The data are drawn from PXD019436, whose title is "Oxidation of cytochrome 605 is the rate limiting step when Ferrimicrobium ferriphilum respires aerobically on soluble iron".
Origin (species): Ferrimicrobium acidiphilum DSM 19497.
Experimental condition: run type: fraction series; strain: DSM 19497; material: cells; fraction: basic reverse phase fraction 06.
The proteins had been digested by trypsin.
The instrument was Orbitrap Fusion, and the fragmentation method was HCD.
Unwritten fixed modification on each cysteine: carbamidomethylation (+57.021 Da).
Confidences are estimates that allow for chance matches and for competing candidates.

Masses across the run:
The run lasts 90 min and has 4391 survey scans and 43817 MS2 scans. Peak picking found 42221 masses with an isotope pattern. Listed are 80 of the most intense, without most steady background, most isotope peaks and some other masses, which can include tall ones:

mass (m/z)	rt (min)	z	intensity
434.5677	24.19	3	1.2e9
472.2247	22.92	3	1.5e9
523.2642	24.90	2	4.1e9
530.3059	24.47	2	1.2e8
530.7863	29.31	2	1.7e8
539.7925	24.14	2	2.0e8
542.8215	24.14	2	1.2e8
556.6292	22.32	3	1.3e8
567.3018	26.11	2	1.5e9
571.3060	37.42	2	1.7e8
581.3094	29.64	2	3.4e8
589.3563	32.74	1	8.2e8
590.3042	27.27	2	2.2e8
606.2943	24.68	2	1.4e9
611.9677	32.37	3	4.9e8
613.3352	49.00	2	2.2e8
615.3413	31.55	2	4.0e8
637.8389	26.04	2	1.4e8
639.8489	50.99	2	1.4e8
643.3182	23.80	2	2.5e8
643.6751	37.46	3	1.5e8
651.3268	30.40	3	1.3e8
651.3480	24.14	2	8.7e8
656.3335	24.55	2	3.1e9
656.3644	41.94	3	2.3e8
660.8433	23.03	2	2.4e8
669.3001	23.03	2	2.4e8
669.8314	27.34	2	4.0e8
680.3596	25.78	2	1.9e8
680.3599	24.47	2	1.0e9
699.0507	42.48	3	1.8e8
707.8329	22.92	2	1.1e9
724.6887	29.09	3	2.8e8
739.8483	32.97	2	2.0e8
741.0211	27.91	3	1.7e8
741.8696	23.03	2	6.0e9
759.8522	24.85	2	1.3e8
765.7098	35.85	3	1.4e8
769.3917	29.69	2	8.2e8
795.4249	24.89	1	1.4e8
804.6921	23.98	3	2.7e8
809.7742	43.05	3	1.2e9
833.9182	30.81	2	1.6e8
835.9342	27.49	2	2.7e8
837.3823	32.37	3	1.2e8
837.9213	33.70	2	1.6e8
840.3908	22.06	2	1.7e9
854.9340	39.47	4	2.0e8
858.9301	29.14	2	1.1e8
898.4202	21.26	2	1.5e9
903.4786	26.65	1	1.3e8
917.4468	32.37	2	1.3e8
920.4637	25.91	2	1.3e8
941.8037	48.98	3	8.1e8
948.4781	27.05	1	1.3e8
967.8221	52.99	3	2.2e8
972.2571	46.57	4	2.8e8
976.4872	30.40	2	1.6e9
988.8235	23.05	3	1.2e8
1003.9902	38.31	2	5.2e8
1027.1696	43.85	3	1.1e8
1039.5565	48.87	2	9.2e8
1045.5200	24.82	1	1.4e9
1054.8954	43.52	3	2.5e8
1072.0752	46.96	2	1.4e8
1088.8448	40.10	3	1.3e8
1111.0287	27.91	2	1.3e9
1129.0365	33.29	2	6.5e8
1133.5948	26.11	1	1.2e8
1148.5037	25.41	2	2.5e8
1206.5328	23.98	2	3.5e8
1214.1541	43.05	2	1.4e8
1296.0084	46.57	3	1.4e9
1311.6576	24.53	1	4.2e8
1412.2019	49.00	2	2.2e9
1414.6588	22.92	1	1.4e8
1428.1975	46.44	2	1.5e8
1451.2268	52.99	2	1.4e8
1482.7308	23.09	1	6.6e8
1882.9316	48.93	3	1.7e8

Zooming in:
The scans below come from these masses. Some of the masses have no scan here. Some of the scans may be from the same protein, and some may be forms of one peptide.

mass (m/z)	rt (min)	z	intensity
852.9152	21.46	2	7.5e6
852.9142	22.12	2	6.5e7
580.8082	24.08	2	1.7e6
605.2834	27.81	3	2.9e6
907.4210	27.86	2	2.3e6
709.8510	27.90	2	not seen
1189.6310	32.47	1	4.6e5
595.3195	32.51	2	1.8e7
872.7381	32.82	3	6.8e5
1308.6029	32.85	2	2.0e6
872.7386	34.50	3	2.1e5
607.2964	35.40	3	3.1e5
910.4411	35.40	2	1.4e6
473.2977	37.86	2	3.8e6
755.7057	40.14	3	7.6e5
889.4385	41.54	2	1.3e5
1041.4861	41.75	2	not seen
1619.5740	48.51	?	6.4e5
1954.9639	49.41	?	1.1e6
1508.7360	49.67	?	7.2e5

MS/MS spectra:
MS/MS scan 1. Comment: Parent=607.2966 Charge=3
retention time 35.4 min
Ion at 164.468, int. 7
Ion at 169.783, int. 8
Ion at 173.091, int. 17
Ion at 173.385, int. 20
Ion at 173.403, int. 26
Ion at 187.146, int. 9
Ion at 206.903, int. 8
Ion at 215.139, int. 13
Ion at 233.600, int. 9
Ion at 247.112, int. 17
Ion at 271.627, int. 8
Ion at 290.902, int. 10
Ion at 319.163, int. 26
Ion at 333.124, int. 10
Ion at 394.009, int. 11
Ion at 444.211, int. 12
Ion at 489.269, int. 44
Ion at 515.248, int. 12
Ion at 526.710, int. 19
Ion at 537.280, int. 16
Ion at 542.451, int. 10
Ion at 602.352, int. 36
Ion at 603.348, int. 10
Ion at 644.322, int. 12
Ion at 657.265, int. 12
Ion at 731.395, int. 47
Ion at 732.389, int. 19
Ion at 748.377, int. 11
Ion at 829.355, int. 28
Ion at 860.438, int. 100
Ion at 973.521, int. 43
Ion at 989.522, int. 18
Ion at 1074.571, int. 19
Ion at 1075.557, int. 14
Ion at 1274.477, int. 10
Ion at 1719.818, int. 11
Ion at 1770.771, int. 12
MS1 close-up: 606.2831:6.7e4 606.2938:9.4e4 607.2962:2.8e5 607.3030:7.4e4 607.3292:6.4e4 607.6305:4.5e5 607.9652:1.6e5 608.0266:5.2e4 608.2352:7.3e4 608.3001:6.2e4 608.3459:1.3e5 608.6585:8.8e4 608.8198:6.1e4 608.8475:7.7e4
First choice: ATEAAACATLEEIGLGDK - confident, 99%
What each peak is: 173.091 (b2), 187.146 (internal TL-28), 215.139 (internal TL), 319.163 (y3), 333.124 (internal CAT), 444.211 (b5), 489.269 (y5), 515.248 (b6), 602.352 (y6), 644.322 (y12-18(2+)), 657.265 (b7-18), 731.395 (y7), 829.355 (b9-18), 860.438 (y8), 973.521 (y9), 1074.571 (y10)

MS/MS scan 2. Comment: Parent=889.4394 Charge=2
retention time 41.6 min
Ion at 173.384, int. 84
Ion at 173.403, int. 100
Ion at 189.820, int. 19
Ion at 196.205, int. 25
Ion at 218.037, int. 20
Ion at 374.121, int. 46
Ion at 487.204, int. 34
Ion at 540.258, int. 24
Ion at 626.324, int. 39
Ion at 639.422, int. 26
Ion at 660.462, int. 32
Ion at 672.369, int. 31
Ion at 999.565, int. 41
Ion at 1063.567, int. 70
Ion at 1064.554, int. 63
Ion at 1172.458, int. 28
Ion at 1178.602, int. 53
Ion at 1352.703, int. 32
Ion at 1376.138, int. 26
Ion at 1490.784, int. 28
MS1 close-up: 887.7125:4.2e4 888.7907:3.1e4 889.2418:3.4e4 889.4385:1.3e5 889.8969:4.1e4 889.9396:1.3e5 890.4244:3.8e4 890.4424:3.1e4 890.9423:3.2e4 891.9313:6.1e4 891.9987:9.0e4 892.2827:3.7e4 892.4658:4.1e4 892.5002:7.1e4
First choice: EDEIIDPVIVDFM(+15.99)AR - fairly confident, 90%
What each peak is: 374.121 (b3), 487.204 (b4), 540.258 (y4), 999.565 (y9-64), 1063.567 (y9), 1178.602 (y10)

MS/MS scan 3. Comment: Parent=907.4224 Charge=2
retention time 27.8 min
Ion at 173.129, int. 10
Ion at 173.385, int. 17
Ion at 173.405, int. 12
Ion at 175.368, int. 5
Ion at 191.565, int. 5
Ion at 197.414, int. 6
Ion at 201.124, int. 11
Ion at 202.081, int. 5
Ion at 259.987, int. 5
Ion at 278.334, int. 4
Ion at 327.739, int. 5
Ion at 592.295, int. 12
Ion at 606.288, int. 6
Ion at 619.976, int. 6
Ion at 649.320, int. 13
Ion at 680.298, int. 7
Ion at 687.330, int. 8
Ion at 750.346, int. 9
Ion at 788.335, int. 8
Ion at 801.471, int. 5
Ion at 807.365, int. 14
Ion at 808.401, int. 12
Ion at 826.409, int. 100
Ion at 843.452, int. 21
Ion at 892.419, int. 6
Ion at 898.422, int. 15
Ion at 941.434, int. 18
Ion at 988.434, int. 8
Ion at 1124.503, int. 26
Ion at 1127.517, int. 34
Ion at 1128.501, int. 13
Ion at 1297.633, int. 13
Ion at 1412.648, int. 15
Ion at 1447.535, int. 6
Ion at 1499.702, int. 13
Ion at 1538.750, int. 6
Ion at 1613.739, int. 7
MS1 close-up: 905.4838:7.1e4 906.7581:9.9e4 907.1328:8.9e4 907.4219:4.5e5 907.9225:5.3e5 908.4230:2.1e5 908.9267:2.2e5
First choice: SLNSN(+0.98)GLWDPHGQ(+0.98)TASK - confident, 99%
What each peak is: 173.129 (a2), 201.124 (b2), 202.081 (internal NS), 592.295 (y6), 649.320 (y12(2+)), 687.330 (b7), 750.346 (y14(2+)), 807.365 (y15(2+)), 808.401 (y8-18), 826.409 (y8), 898.422 (parent-18(2+)), 941.434 (y9), 988.434 (b9), 1127.517 (y10), 1297.633 (y12), 1412.648 (y13), 1499.702 (y14), 1613.739 (y15)

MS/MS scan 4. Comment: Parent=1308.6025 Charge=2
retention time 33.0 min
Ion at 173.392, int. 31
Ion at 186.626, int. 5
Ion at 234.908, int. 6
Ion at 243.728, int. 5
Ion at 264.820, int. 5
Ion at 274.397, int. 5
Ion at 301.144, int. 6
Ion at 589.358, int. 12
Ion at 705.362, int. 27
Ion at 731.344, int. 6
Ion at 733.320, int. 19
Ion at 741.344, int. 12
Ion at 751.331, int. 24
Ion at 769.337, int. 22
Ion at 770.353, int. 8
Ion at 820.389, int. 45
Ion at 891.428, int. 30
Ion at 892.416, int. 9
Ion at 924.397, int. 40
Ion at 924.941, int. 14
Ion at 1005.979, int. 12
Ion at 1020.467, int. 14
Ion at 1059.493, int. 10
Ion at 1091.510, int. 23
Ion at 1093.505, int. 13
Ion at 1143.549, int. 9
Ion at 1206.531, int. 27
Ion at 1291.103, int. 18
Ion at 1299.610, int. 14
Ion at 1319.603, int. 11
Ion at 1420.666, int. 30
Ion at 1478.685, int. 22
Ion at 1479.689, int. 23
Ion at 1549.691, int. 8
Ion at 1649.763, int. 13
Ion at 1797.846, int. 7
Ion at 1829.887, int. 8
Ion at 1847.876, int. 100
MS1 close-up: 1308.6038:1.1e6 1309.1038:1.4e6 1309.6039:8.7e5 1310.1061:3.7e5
First choice: LSGSSSSYPTTQTLDAQ(+0.98)AN(+0.98)GLCLDK - fairly confident, 90%
What each peak is: 705.362 (y6), 741.344 (a8), 751.331 (b8-18), 769.337 (b8), 820.389 (y7), 891.428 (y8), 1005.979 (y18(2+)), 1020.467 (y9), 1091.510 (y10), 1206.531 (y11), 1299.610 (parent-18(2+)), 1319.603 (y12), 1420.666 (y13), 1649.763 (y15), 1829.887 (y17-18), 1847.876 (y17)

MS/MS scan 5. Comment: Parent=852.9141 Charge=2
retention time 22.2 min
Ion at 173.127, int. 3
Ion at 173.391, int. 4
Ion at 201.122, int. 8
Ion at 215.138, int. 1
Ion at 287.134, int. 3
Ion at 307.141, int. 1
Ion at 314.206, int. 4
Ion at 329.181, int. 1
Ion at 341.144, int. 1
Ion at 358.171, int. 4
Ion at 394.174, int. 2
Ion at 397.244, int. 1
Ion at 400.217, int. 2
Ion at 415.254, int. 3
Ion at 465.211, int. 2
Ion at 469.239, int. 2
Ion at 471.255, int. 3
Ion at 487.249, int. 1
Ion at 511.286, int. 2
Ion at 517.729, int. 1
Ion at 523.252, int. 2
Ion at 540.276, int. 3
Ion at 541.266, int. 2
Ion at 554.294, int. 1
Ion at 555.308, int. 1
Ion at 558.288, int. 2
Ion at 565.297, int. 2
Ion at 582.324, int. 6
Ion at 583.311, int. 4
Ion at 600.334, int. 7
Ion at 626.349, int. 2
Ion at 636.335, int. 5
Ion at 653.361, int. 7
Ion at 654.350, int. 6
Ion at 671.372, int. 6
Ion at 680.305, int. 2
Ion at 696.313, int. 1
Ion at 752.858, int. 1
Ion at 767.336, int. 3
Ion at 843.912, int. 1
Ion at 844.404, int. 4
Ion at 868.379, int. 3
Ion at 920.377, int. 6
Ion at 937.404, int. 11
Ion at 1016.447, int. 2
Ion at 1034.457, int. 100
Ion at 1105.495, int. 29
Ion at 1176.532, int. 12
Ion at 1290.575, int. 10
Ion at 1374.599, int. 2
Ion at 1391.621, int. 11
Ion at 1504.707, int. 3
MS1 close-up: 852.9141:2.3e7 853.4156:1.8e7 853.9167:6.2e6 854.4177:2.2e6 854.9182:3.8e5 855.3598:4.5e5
First choice: VTSQGENYWAHTRR - tentative, 60%
What each peak is: 173.127 (a2), 201.122 (b2), 752.858 (y12(2+)), 843.912 (parent-18(2+)), 844.404 (parent-17(2+)), 1374.599 (b12), 1504.707 (y12)

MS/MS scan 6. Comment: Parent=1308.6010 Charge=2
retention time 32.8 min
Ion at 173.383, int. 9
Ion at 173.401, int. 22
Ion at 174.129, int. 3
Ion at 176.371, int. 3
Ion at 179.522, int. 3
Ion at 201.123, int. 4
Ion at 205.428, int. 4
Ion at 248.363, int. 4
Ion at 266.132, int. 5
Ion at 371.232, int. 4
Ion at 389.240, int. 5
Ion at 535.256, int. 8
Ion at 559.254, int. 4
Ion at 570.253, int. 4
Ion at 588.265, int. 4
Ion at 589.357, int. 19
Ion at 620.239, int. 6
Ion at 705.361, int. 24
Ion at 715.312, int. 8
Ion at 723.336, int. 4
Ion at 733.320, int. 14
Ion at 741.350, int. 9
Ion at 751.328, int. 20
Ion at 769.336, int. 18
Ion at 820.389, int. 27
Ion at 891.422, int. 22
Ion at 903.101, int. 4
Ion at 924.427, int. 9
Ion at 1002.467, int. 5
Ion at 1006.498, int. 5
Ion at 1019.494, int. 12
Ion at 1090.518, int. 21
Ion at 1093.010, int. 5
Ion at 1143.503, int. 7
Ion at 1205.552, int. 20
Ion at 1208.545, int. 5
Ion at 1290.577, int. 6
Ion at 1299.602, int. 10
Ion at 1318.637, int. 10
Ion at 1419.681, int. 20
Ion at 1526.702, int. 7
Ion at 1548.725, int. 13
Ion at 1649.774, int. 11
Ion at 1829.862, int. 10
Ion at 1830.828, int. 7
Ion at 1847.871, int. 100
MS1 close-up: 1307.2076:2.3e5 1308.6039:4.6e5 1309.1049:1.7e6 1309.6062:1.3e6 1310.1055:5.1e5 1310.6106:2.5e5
The same precursor as scan 4 and at about the same time. A modification may sit on another residue here, which would move the fragments between the two sites. Shared peaks include that scan's b8, y6, y7, y8, y15 and y17.
First choice: LSGSSSSYPTTQ(+0.98)TLDAQAN(+0.98)GLCLDK - confident, 99%
What each peak is: 201.123 (b2), 535.256 (y4), 588.265 (b7-18), 705.361 (y6), 751.328 (b8-18), 769.336 (b8), 820.389 (y7), 891.422 (y8), 924.427 (y17(2+)), 1002.467 (y9-17), 1019.494 (y9), 1090.518 (y10), 1093.010 (y20(2+)), 1205.552 (y11), 1208.545 (y23(2+)), 1299.602 (parent-18(2+)), 1318.637 (y12), 1419.681 (y13), 1526.702 (b15), 1548.725 (y14), 1649.774 (y15), 1829.862 (y17-18), 1830.828 (y17-17), 1847.871 (y17)

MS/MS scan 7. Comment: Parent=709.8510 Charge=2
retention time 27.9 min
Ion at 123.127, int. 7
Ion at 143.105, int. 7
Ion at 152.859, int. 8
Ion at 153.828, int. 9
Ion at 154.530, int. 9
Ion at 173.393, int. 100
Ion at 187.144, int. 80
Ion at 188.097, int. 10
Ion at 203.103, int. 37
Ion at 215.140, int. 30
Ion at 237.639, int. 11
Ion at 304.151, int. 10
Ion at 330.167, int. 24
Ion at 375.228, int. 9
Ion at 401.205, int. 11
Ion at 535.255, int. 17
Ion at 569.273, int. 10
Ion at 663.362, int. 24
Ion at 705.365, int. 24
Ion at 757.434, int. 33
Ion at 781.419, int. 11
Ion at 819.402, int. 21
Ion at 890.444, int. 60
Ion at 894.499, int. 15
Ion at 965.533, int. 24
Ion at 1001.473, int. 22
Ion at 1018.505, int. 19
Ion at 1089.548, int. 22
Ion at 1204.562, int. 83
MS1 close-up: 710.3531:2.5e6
First choice: TLDAQANGLCLDK - confident, 99%
What each peak is: 187.144 (a2), 215.140 (b2), 330.167 (b3), 375.228 (y3), 401.205 (b4), 535.255 (y4), 705.365 (y6), 819.402 (y7), 890.444 (y8), 1001.473 (y9-17), 1018.505 (y9), 1089.548 (y10), 1204.562 (y11)

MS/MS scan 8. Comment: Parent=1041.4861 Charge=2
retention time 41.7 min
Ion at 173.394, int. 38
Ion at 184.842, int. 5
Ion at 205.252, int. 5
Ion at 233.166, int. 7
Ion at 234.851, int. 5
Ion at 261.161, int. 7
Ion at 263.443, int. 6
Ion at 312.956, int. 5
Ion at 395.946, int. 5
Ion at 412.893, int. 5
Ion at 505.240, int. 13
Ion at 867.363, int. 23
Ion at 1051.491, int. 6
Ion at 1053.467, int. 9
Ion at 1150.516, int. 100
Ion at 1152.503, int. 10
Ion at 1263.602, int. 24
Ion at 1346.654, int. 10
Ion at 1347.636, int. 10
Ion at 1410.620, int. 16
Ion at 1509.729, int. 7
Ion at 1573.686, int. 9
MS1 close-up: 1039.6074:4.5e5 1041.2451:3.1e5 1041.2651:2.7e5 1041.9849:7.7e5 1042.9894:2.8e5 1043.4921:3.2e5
First choice: LFFTYM(+15.99)LPSVGSW(+31.99)SAGDR - tentative, 40%
What each peak is: 233.166 (a2), 261.161 (b2), 505.240 (y5), 867.363 (y8), 1053.467 (y10), 1150.516 (y11), 1263.602 (y12), 1573.686 (y14)

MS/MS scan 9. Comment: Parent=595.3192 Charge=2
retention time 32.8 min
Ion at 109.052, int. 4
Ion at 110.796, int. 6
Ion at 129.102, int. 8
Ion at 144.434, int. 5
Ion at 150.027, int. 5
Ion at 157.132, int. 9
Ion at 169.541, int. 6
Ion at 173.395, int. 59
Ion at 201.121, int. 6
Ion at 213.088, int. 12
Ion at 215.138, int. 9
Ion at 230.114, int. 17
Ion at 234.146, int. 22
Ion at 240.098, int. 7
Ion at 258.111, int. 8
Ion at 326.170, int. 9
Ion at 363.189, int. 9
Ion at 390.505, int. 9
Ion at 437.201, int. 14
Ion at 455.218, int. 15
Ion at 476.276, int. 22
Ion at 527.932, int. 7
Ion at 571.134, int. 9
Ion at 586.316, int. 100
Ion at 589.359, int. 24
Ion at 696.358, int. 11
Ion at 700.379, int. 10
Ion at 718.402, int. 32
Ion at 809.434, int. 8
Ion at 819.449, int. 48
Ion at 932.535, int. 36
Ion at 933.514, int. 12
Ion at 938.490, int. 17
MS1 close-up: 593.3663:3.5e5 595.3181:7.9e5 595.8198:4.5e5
First choice: QELTELLESK - confident, 99%
What each peak is: 129.102 (y1-18), 215.138 (internal LT), 230.114 (a2), 234.146 (y2), 240.098 (b2-18), 258.111 (b2), 363.189 (y3), 455.218 (b4-17), 476.276 (y4), 586.316 (parent-18(2+)), 589.359 (y5), 696.358 (b6-18), 718.402 (y6), 819.449 (y7), 932.535 (y8), 938.490 (b8-18)

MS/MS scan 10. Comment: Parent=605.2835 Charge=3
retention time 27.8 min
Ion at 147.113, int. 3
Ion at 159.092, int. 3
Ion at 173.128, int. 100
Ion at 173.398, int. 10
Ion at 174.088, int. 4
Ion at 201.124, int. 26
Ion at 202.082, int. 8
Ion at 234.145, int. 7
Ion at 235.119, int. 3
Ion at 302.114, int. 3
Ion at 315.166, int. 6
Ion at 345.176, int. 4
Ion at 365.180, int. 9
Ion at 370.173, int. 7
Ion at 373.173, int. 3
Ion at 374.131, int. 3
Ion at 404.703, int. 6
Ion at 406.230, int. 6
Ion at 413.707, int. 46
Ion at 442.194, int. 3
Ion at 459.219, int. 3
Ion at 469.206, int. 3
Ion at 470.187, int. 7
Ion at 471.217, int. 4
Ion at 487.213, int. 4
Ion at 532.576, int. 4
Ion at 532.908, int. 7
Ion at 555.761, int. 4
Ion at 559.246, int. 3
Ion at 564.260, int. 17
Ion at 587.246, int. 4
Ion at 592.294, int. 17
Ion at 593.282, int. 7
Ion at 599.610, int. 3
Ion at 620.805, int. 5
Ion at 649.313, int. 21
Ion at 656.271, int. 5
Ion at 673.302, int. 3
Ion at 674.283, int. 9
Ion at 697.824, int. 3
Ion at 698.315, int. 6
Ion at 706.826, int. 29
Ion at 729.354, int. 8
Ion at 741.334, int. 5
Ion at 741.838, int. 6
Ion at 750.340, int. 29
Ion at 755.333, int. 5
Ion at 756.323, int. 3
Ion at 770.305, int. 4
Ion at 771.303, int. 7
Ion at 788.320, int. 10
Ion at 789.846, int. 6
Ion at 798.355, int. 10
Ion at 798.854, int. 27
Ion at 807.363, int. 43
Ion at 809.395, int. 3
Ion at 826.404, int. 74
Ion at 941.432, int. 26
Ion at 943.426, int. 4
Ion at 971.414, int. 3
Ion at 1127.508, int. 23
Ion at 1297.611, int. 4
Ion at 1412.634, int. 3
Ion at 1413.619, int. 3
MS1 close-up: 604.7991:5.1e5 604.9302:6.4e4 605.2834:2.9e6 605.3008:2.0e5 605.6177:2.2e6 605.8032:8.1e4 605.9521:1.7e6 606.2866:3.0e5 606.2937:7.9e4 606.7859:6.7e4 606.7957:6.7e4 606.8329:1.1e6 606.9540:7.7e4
The same neutral mass as scan 3, in a different charge state and at about the same time. Recurring here: that scan's y8, y9, y10, y12, y12(2+), y13, y14(2+) and y15(2+).
First choice: SLNSN(+0.98)GLWDPHGQ(+0.98)TASK - confident, 99%
What each peak is: 147.113 (y1), 159.092 (imm. W), 173.128 (a2), 174.088 (internal NS-28), 201.124 (b2), 202.082 (internal NS), 234.145 (y2), 235.119 (internal PH), 302.114 (internal WD), 315.166 (b3), 365.180 (y7(2+)), 373.173 (internal SN(+0.98)GL), 374.131 (internal NSN(+0.98)G), 404.703 (y8-18(2+)), 406.230 (y4), 413.707 (y8(2+)), 471.217 (y9(2+)), 564.260 (y10(2+)), 592.294 (y6), 599.610 (parent-17(3+)), 620.805 (y11(2+)), 649.313 (y12(2+)), 697.824 (y13-18(2+)), 698.315 (y13-17(2+)), 706.826 (y13(2+)), 729.354 (y7), 741.334 (y14-18(2+)), 741.838 (y14-18(2+) 13C), 750.340 (y14(2+)), 755.333 (b14(2+)), 798.355 (y15-18(2+)), 798.854 (y15-17(2+)), 807.363 (y15(2+)), 826.404 (y8), 941.432 (y9), 971.414 (b9-17), 1127.508 (y10), 1297.611 (y12), 1412.634 (y13)

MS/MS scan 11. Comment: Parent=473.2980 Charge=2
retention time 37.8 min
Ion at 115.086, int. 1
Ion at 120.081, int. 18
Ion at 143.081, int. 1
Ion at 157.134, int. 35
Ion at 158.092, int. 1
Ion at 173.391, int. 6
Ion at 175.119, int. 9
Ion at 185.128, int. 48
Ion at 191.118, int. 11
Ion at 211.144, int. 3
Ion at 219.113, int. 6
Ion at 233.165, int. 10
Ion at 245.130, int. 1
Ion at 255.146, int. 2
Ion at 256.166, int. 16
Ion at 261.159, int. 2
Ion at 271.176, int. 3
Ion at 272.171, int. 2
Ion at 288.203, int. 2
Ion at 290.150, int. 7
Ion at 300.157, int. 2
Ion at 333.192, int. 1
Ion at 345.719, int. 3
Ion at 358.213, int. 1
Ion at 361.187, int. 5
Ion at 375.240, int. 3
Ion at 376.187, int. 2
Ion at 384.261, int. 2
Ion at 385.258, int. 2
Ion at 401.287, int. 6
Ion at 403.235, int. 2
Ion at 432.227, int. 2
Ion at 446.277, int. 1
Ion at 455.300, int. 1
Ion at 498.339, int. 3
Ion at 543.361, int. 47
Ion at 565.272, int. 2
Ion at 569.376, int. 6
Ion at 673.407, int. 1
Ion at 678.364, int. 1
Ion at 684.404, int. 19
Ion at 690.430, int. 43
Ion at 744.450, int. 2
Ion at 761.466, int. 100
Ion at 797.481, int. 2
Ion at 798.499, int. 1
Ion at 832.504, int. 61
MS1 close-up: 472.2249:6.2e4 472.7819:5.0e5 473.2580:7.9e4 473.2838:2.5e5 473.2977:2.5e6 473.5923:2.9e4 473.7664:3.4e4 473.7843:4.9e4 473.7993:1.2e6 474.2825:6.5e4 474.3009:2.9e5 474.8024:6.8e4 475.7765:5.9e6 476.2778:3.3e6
First choice: IAAFAALLR - confident, 99%
What each peak is: 115.086 (internal AA-28), 120.081 (imm. F), 143.081 (internal AA), 157.134 (a2), 158.092 (y1-17), 175.119 (y1), 185.128 (b2), 191.118 (internal AF-28), 219.113 (internal AF), 256.166 (b3), 271.176 (y2-17), 288.203 (y2), 290.150 (internal AAF), 345.719 (y6(2+)), 361.187 (internal AAFA), 375.240 (a4), 384.261 (y3-17), 401.287 (y3), 403.235 (b4), 455.300 (y4-17), 543.361 (y5), 673.407 (y6-17), 690.430 (y6), 761.466 (y7), 832.504 (y8)
Likely also present: FLDALLPR [z=2] - 261.159 (b2), 272.171 (y2), 376.187 (b3), 385.258 (y3), 498.339 (y4), 569.376 (y5), 684.404 (y6)

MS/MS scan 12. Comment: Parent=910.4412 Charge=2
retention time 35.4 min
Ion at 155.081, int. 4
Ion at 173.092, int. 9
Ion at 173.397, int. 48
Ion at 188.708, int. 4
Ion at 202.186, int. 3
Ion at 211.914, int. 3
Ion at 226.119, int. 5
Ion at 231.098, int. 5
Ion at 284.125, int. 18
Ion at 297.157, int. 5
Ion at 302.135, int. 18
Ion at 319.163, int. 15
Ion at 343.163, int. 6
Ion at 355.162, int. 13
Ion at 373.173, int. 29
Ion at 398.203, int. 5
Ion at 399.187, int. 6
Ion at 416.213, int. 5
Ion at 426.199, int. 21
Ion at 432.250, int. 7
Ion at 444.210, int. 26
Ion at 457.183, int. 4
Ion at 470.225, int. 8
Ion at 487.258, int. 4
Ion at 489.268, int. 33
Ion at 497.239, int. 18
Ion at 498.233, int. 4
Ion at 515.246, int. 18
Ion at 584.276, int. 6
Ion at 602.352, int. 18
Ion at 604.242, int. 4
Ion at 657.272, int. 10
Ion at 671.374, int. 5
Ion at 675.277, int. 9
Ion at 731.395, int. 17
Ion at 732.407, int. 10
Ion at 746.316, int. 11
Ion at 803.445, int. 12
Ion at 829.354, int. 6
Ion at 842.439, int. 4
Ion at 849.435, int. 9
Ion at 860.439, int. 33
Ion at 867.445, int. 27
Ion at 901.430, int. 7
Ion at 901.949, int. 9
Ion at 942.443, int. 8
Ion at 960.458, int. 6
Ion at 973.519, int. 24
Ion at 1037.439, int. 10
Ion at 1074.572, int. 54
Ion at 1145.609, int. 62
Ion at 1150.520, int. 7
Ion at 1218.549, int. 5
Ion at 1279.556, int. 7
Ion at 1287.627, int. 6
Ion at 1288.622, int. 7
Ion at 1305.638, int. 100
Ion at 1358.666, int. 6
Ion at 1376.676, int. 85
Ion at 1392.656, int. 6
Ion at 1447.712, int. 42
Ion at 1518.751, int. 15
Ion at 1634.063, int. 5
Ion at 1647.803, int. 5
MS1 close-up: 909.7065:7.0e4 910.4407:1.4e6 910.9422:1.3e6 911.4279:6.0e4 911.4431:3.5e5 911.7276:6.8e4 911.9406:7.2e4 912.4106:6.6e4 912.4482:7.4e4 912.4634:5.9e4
Same neutral mass as scan 1, at another charge and at about the same time. Shared peaks include that scan's b6, y3, y5, y6, y7, y8, y9 and y10.
First choice: ATEAAACATLEEIGLGDK - confident, 99%
What each peak is: 155.081 (b2-18), 173.092 (b2), 231.098 (internal TE), 284.125 (b3-18), 302.135 (b3), 319.163 (y3), 343.163 (internal EAAA), 355.162 (b4-18), 373.173 (b4), 416.213 (a5), 426.199 (b5-18), 432.250 (y4), 444.210 (b5), 489.268 (y5), 497.239 (b6-18), 515.246 (b6), 602.352 (y6), 657.272 (b7-18), 675.277 (b7), 731.395 (y7), 746.316 (b8), 829.354 (b9-18), 860.439 (y8), 901.430 (parent-18(2+)), 942.443 (b10-18), 973.519 (y9), 1074.572 (y10), 1145.609 (y11), 1287.627 (y12-18), 1288.622 (y12-17), 1305.638 (y12), 1358.666 (y13-18), 1376.676 (y13), 1447.712 (y14), 1518.751 (y15), 1647.803 (y16)

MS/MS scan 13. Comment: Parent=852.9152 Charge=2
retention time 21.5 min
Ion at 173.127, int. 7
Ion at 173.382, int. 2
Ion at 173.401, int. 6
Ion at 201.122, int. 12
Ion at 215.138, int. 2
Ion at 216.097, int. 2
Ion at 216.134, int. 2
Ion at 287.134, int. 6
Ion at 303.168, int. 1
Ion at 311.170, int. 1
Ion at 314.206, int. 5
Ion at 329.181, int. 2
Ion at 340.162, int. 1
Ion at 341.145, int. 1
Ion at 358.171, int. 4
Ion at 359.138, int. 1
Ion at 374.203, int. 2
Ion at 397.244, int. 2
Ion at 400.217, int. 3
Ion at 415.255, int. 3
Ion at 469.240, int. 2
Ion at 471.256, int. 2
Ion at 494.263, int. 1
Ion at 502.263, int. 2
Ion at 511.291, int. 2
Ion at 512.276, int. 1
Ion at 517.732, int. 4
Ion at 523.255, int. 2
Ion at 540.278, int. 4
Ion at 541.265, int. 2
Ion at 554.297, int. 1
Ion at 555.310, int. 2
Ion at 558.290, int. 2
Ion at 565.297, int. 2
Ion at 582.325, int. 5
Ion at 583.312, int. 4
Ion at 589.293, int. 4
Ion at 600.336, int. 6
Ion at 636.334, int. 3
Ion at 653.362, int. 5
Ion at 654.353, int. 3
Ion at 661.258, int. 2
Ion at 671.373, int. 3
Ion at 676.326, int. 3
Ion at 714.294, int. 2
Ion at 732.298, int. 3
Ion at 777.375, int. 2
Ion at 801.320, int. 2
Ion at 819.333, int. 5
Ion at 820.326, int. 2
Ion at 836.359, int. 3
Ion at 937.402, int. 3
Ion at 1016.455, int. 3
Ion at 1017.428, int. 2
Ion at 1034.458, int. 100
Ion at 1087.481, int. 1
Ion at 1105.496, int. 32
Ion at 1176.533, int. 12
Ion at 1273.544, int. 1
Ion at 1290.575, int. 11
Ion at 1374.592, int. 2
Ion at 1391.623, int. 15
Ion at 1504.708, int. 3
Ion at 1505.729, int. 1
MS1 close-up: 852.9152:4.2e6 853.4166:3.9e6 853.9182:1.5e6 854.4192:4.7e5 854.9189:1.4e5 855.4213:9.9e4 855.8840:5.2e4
First choice: VTSQGENYWAHTRR - tentative, 60%
What each peak is: 173.127 (a2), 201.122 (b2), 1273.544 (b11), 1374.592 (b12), 1504.708 (y12)

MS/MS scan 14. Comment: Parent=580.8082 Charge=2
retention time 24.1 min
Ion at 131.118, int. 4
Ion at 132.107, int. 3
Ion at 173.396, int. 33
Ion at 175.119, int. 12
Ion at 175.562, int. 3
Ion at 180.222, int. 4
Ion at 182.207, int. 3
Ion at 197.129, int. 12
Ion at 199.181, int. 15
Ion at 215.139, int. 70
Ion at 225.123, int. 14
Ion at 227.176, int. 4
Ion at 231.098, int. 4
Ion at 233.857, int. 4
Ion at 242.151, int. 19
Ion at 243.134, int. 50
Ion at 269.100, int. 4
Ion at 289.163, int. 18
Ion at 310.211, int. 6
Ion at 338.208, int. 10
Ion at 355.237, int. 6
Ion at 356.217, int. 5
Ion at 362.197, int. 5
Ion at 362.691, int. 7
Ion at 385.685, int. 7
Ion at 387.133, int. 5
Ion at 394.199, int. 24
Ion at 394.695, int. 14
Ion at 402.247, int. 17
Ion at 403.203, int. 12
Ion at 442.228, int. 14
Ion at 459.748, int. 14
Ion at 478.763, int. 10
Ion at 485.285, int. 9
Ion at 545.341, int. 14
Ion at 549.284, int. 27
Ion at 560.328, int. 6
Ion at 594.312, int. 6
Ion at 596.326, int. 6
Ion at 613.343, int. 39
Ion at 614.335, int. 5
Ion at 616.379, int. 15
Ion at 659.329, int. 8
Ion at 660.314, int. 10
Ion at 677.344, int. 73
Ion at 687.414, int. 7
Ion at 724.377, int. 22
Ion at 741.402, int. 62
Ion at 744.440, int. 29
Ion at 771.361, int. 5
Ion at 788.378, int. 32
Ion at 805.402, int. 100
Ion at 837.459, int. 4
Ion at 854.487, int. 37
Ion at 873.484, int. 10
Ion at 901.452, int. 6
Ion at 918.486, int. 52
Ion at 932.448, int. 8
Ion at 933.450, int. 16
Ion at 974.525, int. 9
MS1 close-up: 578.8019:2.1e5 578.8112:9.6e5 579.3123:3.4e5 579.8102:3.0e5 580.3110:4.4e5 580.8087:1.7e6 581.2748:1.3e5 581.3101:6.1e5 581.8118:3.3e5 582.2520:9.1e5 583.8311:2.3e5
First choice: ELIQQM(+15.99)LNR - confident, 99%
What each peak is: 175.119 (y1), 199.181 (internal LI-28), 215.139 (a2), 225.123 (b2-18), 227.176 (internal LI), 242.151 (internal IQ), 243.134 (b2), 289.163 (y2), 338.208 (b3-18), 355.237 (internal LIQ), 356.217 (b3), 394.695 (y6-17(2+)), 402.247 (y3), 403.203 (y6(2+)), 459.748 (y7(2+)), 485.285 (y4-64), 549.284 (y4), 613.343 (y5-64), 660.314 (y5-17), 677.344 (y5), 741.402 (y6-64), 788.378 (y6-17), 805.402 (y6), 854.487 (y7-64), 901.452 (y7-17), 918.486 (y7)

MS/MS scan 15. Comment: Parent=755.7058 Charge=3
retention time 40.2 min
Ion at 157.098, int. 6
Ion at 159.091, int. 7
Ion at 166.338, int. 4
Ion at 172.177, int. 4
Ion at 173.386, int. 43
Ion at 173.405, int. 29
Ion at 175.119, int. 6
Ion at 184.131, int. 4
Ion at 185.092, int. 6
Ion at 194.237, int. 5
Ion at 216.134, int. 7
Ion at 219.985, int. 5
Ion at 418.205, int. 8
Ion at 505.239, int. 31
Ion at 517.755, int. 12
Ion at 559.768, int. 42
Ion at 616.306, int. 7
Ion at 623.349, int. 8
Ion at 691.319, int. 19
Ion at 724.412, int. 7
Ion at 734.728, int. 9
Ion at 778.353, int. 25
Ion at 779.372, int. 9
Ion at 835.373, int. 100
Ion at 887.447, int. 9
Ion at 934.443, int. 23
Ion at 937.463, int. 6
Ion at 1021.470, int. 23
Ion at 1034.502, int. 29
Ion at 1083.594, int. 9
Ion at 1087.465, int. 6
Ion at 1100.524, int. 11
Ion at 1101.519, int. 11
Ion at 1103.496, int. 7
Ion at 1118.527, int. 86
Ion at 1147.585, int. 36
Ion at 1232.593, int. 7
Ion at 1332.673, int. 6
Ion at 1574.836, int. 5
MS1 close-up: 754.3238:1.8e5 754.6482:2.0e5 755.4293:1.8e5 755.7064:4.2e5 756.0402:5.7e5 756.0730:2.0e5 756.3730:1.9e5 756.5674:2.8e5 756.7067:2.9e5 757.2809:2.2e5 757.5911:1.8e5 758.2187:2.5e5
First choice: SKLFFTYM(+15.99)LPSVGSWSAGDR - confident, 99%
What each peak is: 157.098 (internal VG), 159.091 (imm. W), 175.119 (y1), 185.092 (internal PS), 216.134 (b2), 418.205 (y4), 505.239 (y5), 517.755 (b8(2+)), 559.768 (y11(2+)), 616.306 (y12(2+)), 623.349 (b5), 691.319 (y6), 724.412 (b6), 778.353 (y7), 835.373 (y8), 934.443 (y9), 1021.470 (y10), 1034.502 (b8), 1083.594 (b9-64), 1100.524 (y11-18), 1101.519 (y11-18 13C), 1118.527 (y11), 1147.585 (b9)

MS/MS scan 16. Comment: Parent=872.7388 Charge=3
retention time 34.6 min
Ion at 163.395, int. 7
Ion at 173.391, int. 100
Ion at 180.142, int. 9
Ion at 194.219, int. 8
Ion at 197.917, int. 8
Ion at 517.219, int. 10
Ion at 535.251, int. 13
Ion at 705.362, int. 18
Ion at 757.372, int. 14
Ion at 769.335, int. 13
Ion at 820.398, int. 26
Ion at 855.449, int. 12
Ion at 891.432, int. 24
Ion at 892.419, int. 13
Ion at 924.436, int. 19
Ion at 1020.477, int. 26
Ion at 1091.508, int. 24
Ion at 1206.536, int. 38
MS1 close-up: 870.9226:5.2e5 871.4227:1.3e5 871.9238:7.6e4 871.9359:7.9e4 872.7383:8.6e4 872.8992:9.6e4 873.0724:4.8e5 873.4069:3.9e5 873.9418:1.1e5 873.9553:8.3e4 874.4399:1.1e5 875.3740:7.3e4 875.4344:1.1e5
Same neutral mass as scan 4, in a different charge state, but 2 min later. Shared peaks include scan 4's b8, y6, y7, y8, y9, y10 and y11.
First choice: LSGSSSSYPTTQTLDAQ(+0.98)AN(+0.98)GLCLDK - fairly confident, 90%
What each peak is: 535.251 (y4), 705.362 (y6), 769.335 (b8), 820.398 (y7), 891.432 (y8), 924.436 (y17(2+)), 1020.477 (y9), 1091.508 (y10), 1206.536 (y11)

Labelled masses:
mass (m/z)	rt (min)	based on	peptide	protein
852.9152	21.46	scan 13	VTSQGENYWAHTRR (uncertain)	-
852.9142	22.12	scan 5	VTSQGENYWAHTRR (uncertain)	-
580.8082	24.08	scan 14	ELIQQM(+15.99)LNR	mltG
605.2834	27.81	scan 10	SLNSN(+0.98)GLWDPHGQ(+0.98)TASK	Cytochrome aa3 subunit 3 (A0A0D8FRA8)
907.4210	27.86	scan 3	SLNSN(+0.98)GLWDPHGQ(+0.98)TASK	Cytochrome aa3 subunit 3 (A0A0D8FRA8)
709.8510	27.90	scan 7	TLDAQANGLCLDK	Septum formation-related domain-containing protein (A0A0D8FRB0)
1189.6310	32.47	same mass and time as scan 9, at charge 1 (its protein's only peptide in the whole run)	QELTELLESK	ftsY (rests on one peptide)
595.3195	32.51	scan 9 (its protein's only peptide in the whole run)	QELTELLESK	ftsY (rests on one peptide)
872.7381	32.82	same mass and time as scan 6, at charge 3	LSGSSSSYPTTQ(+0.98)TLDAQAN(+0.98)GLCLDK	Septum formation-related domain-containing protein (A0A0D8FRB0)
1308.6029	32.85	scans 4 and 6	LSGSSSSYPTTQ(+0.98)TLDAQAN(+0.98)GLCLDK	Septum formation-related domain-containing protein (A0A0D8FRB0)
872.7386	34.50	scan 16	LSGSSSSYPTTQTLDAQ(+0.98)AN(+0.98)GLCLDK	Septum formation-related domain-containing protein (A0A0D8FRB0)
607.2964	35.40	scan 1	ATEAAACATLEEIGLGDK	tkt3
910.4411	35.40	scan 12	ATEAAACATLEEIGLGDK	tkt3
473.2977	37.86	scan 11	IAAFAALLR	nuoN
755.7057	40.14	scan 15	SKLFFTYM(+15.99)LPSVGSWSAGDR	Septum formation-related domain-containing protein (A0A0D8FRB0)
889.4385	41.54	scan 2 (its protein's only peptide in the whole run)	EDEIIDPVIVDFM(+15.99)AR	YecA family protein (A0A0D8FXV6) (rests on one peptide)
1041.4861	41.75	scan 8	LFFTYM(+15.99)LPSVGSW(+31.99)SAGDR (only a guess)	Septum formation-related domain-containing protein (A0A0D8FRB0), if the peptide is right
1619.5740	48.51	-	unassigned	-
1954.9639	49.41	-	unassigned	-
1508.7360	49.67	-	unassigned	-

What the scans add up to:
- Scans 4, 6, 7, 15 and 16: 3 peptides of Septum formation-related domain-containing protein (FEAC_27440, A0A0D8FRB0). These scans cover residues 85-109 and 121-140 of its 162 residues. Scan 8 may belong here too.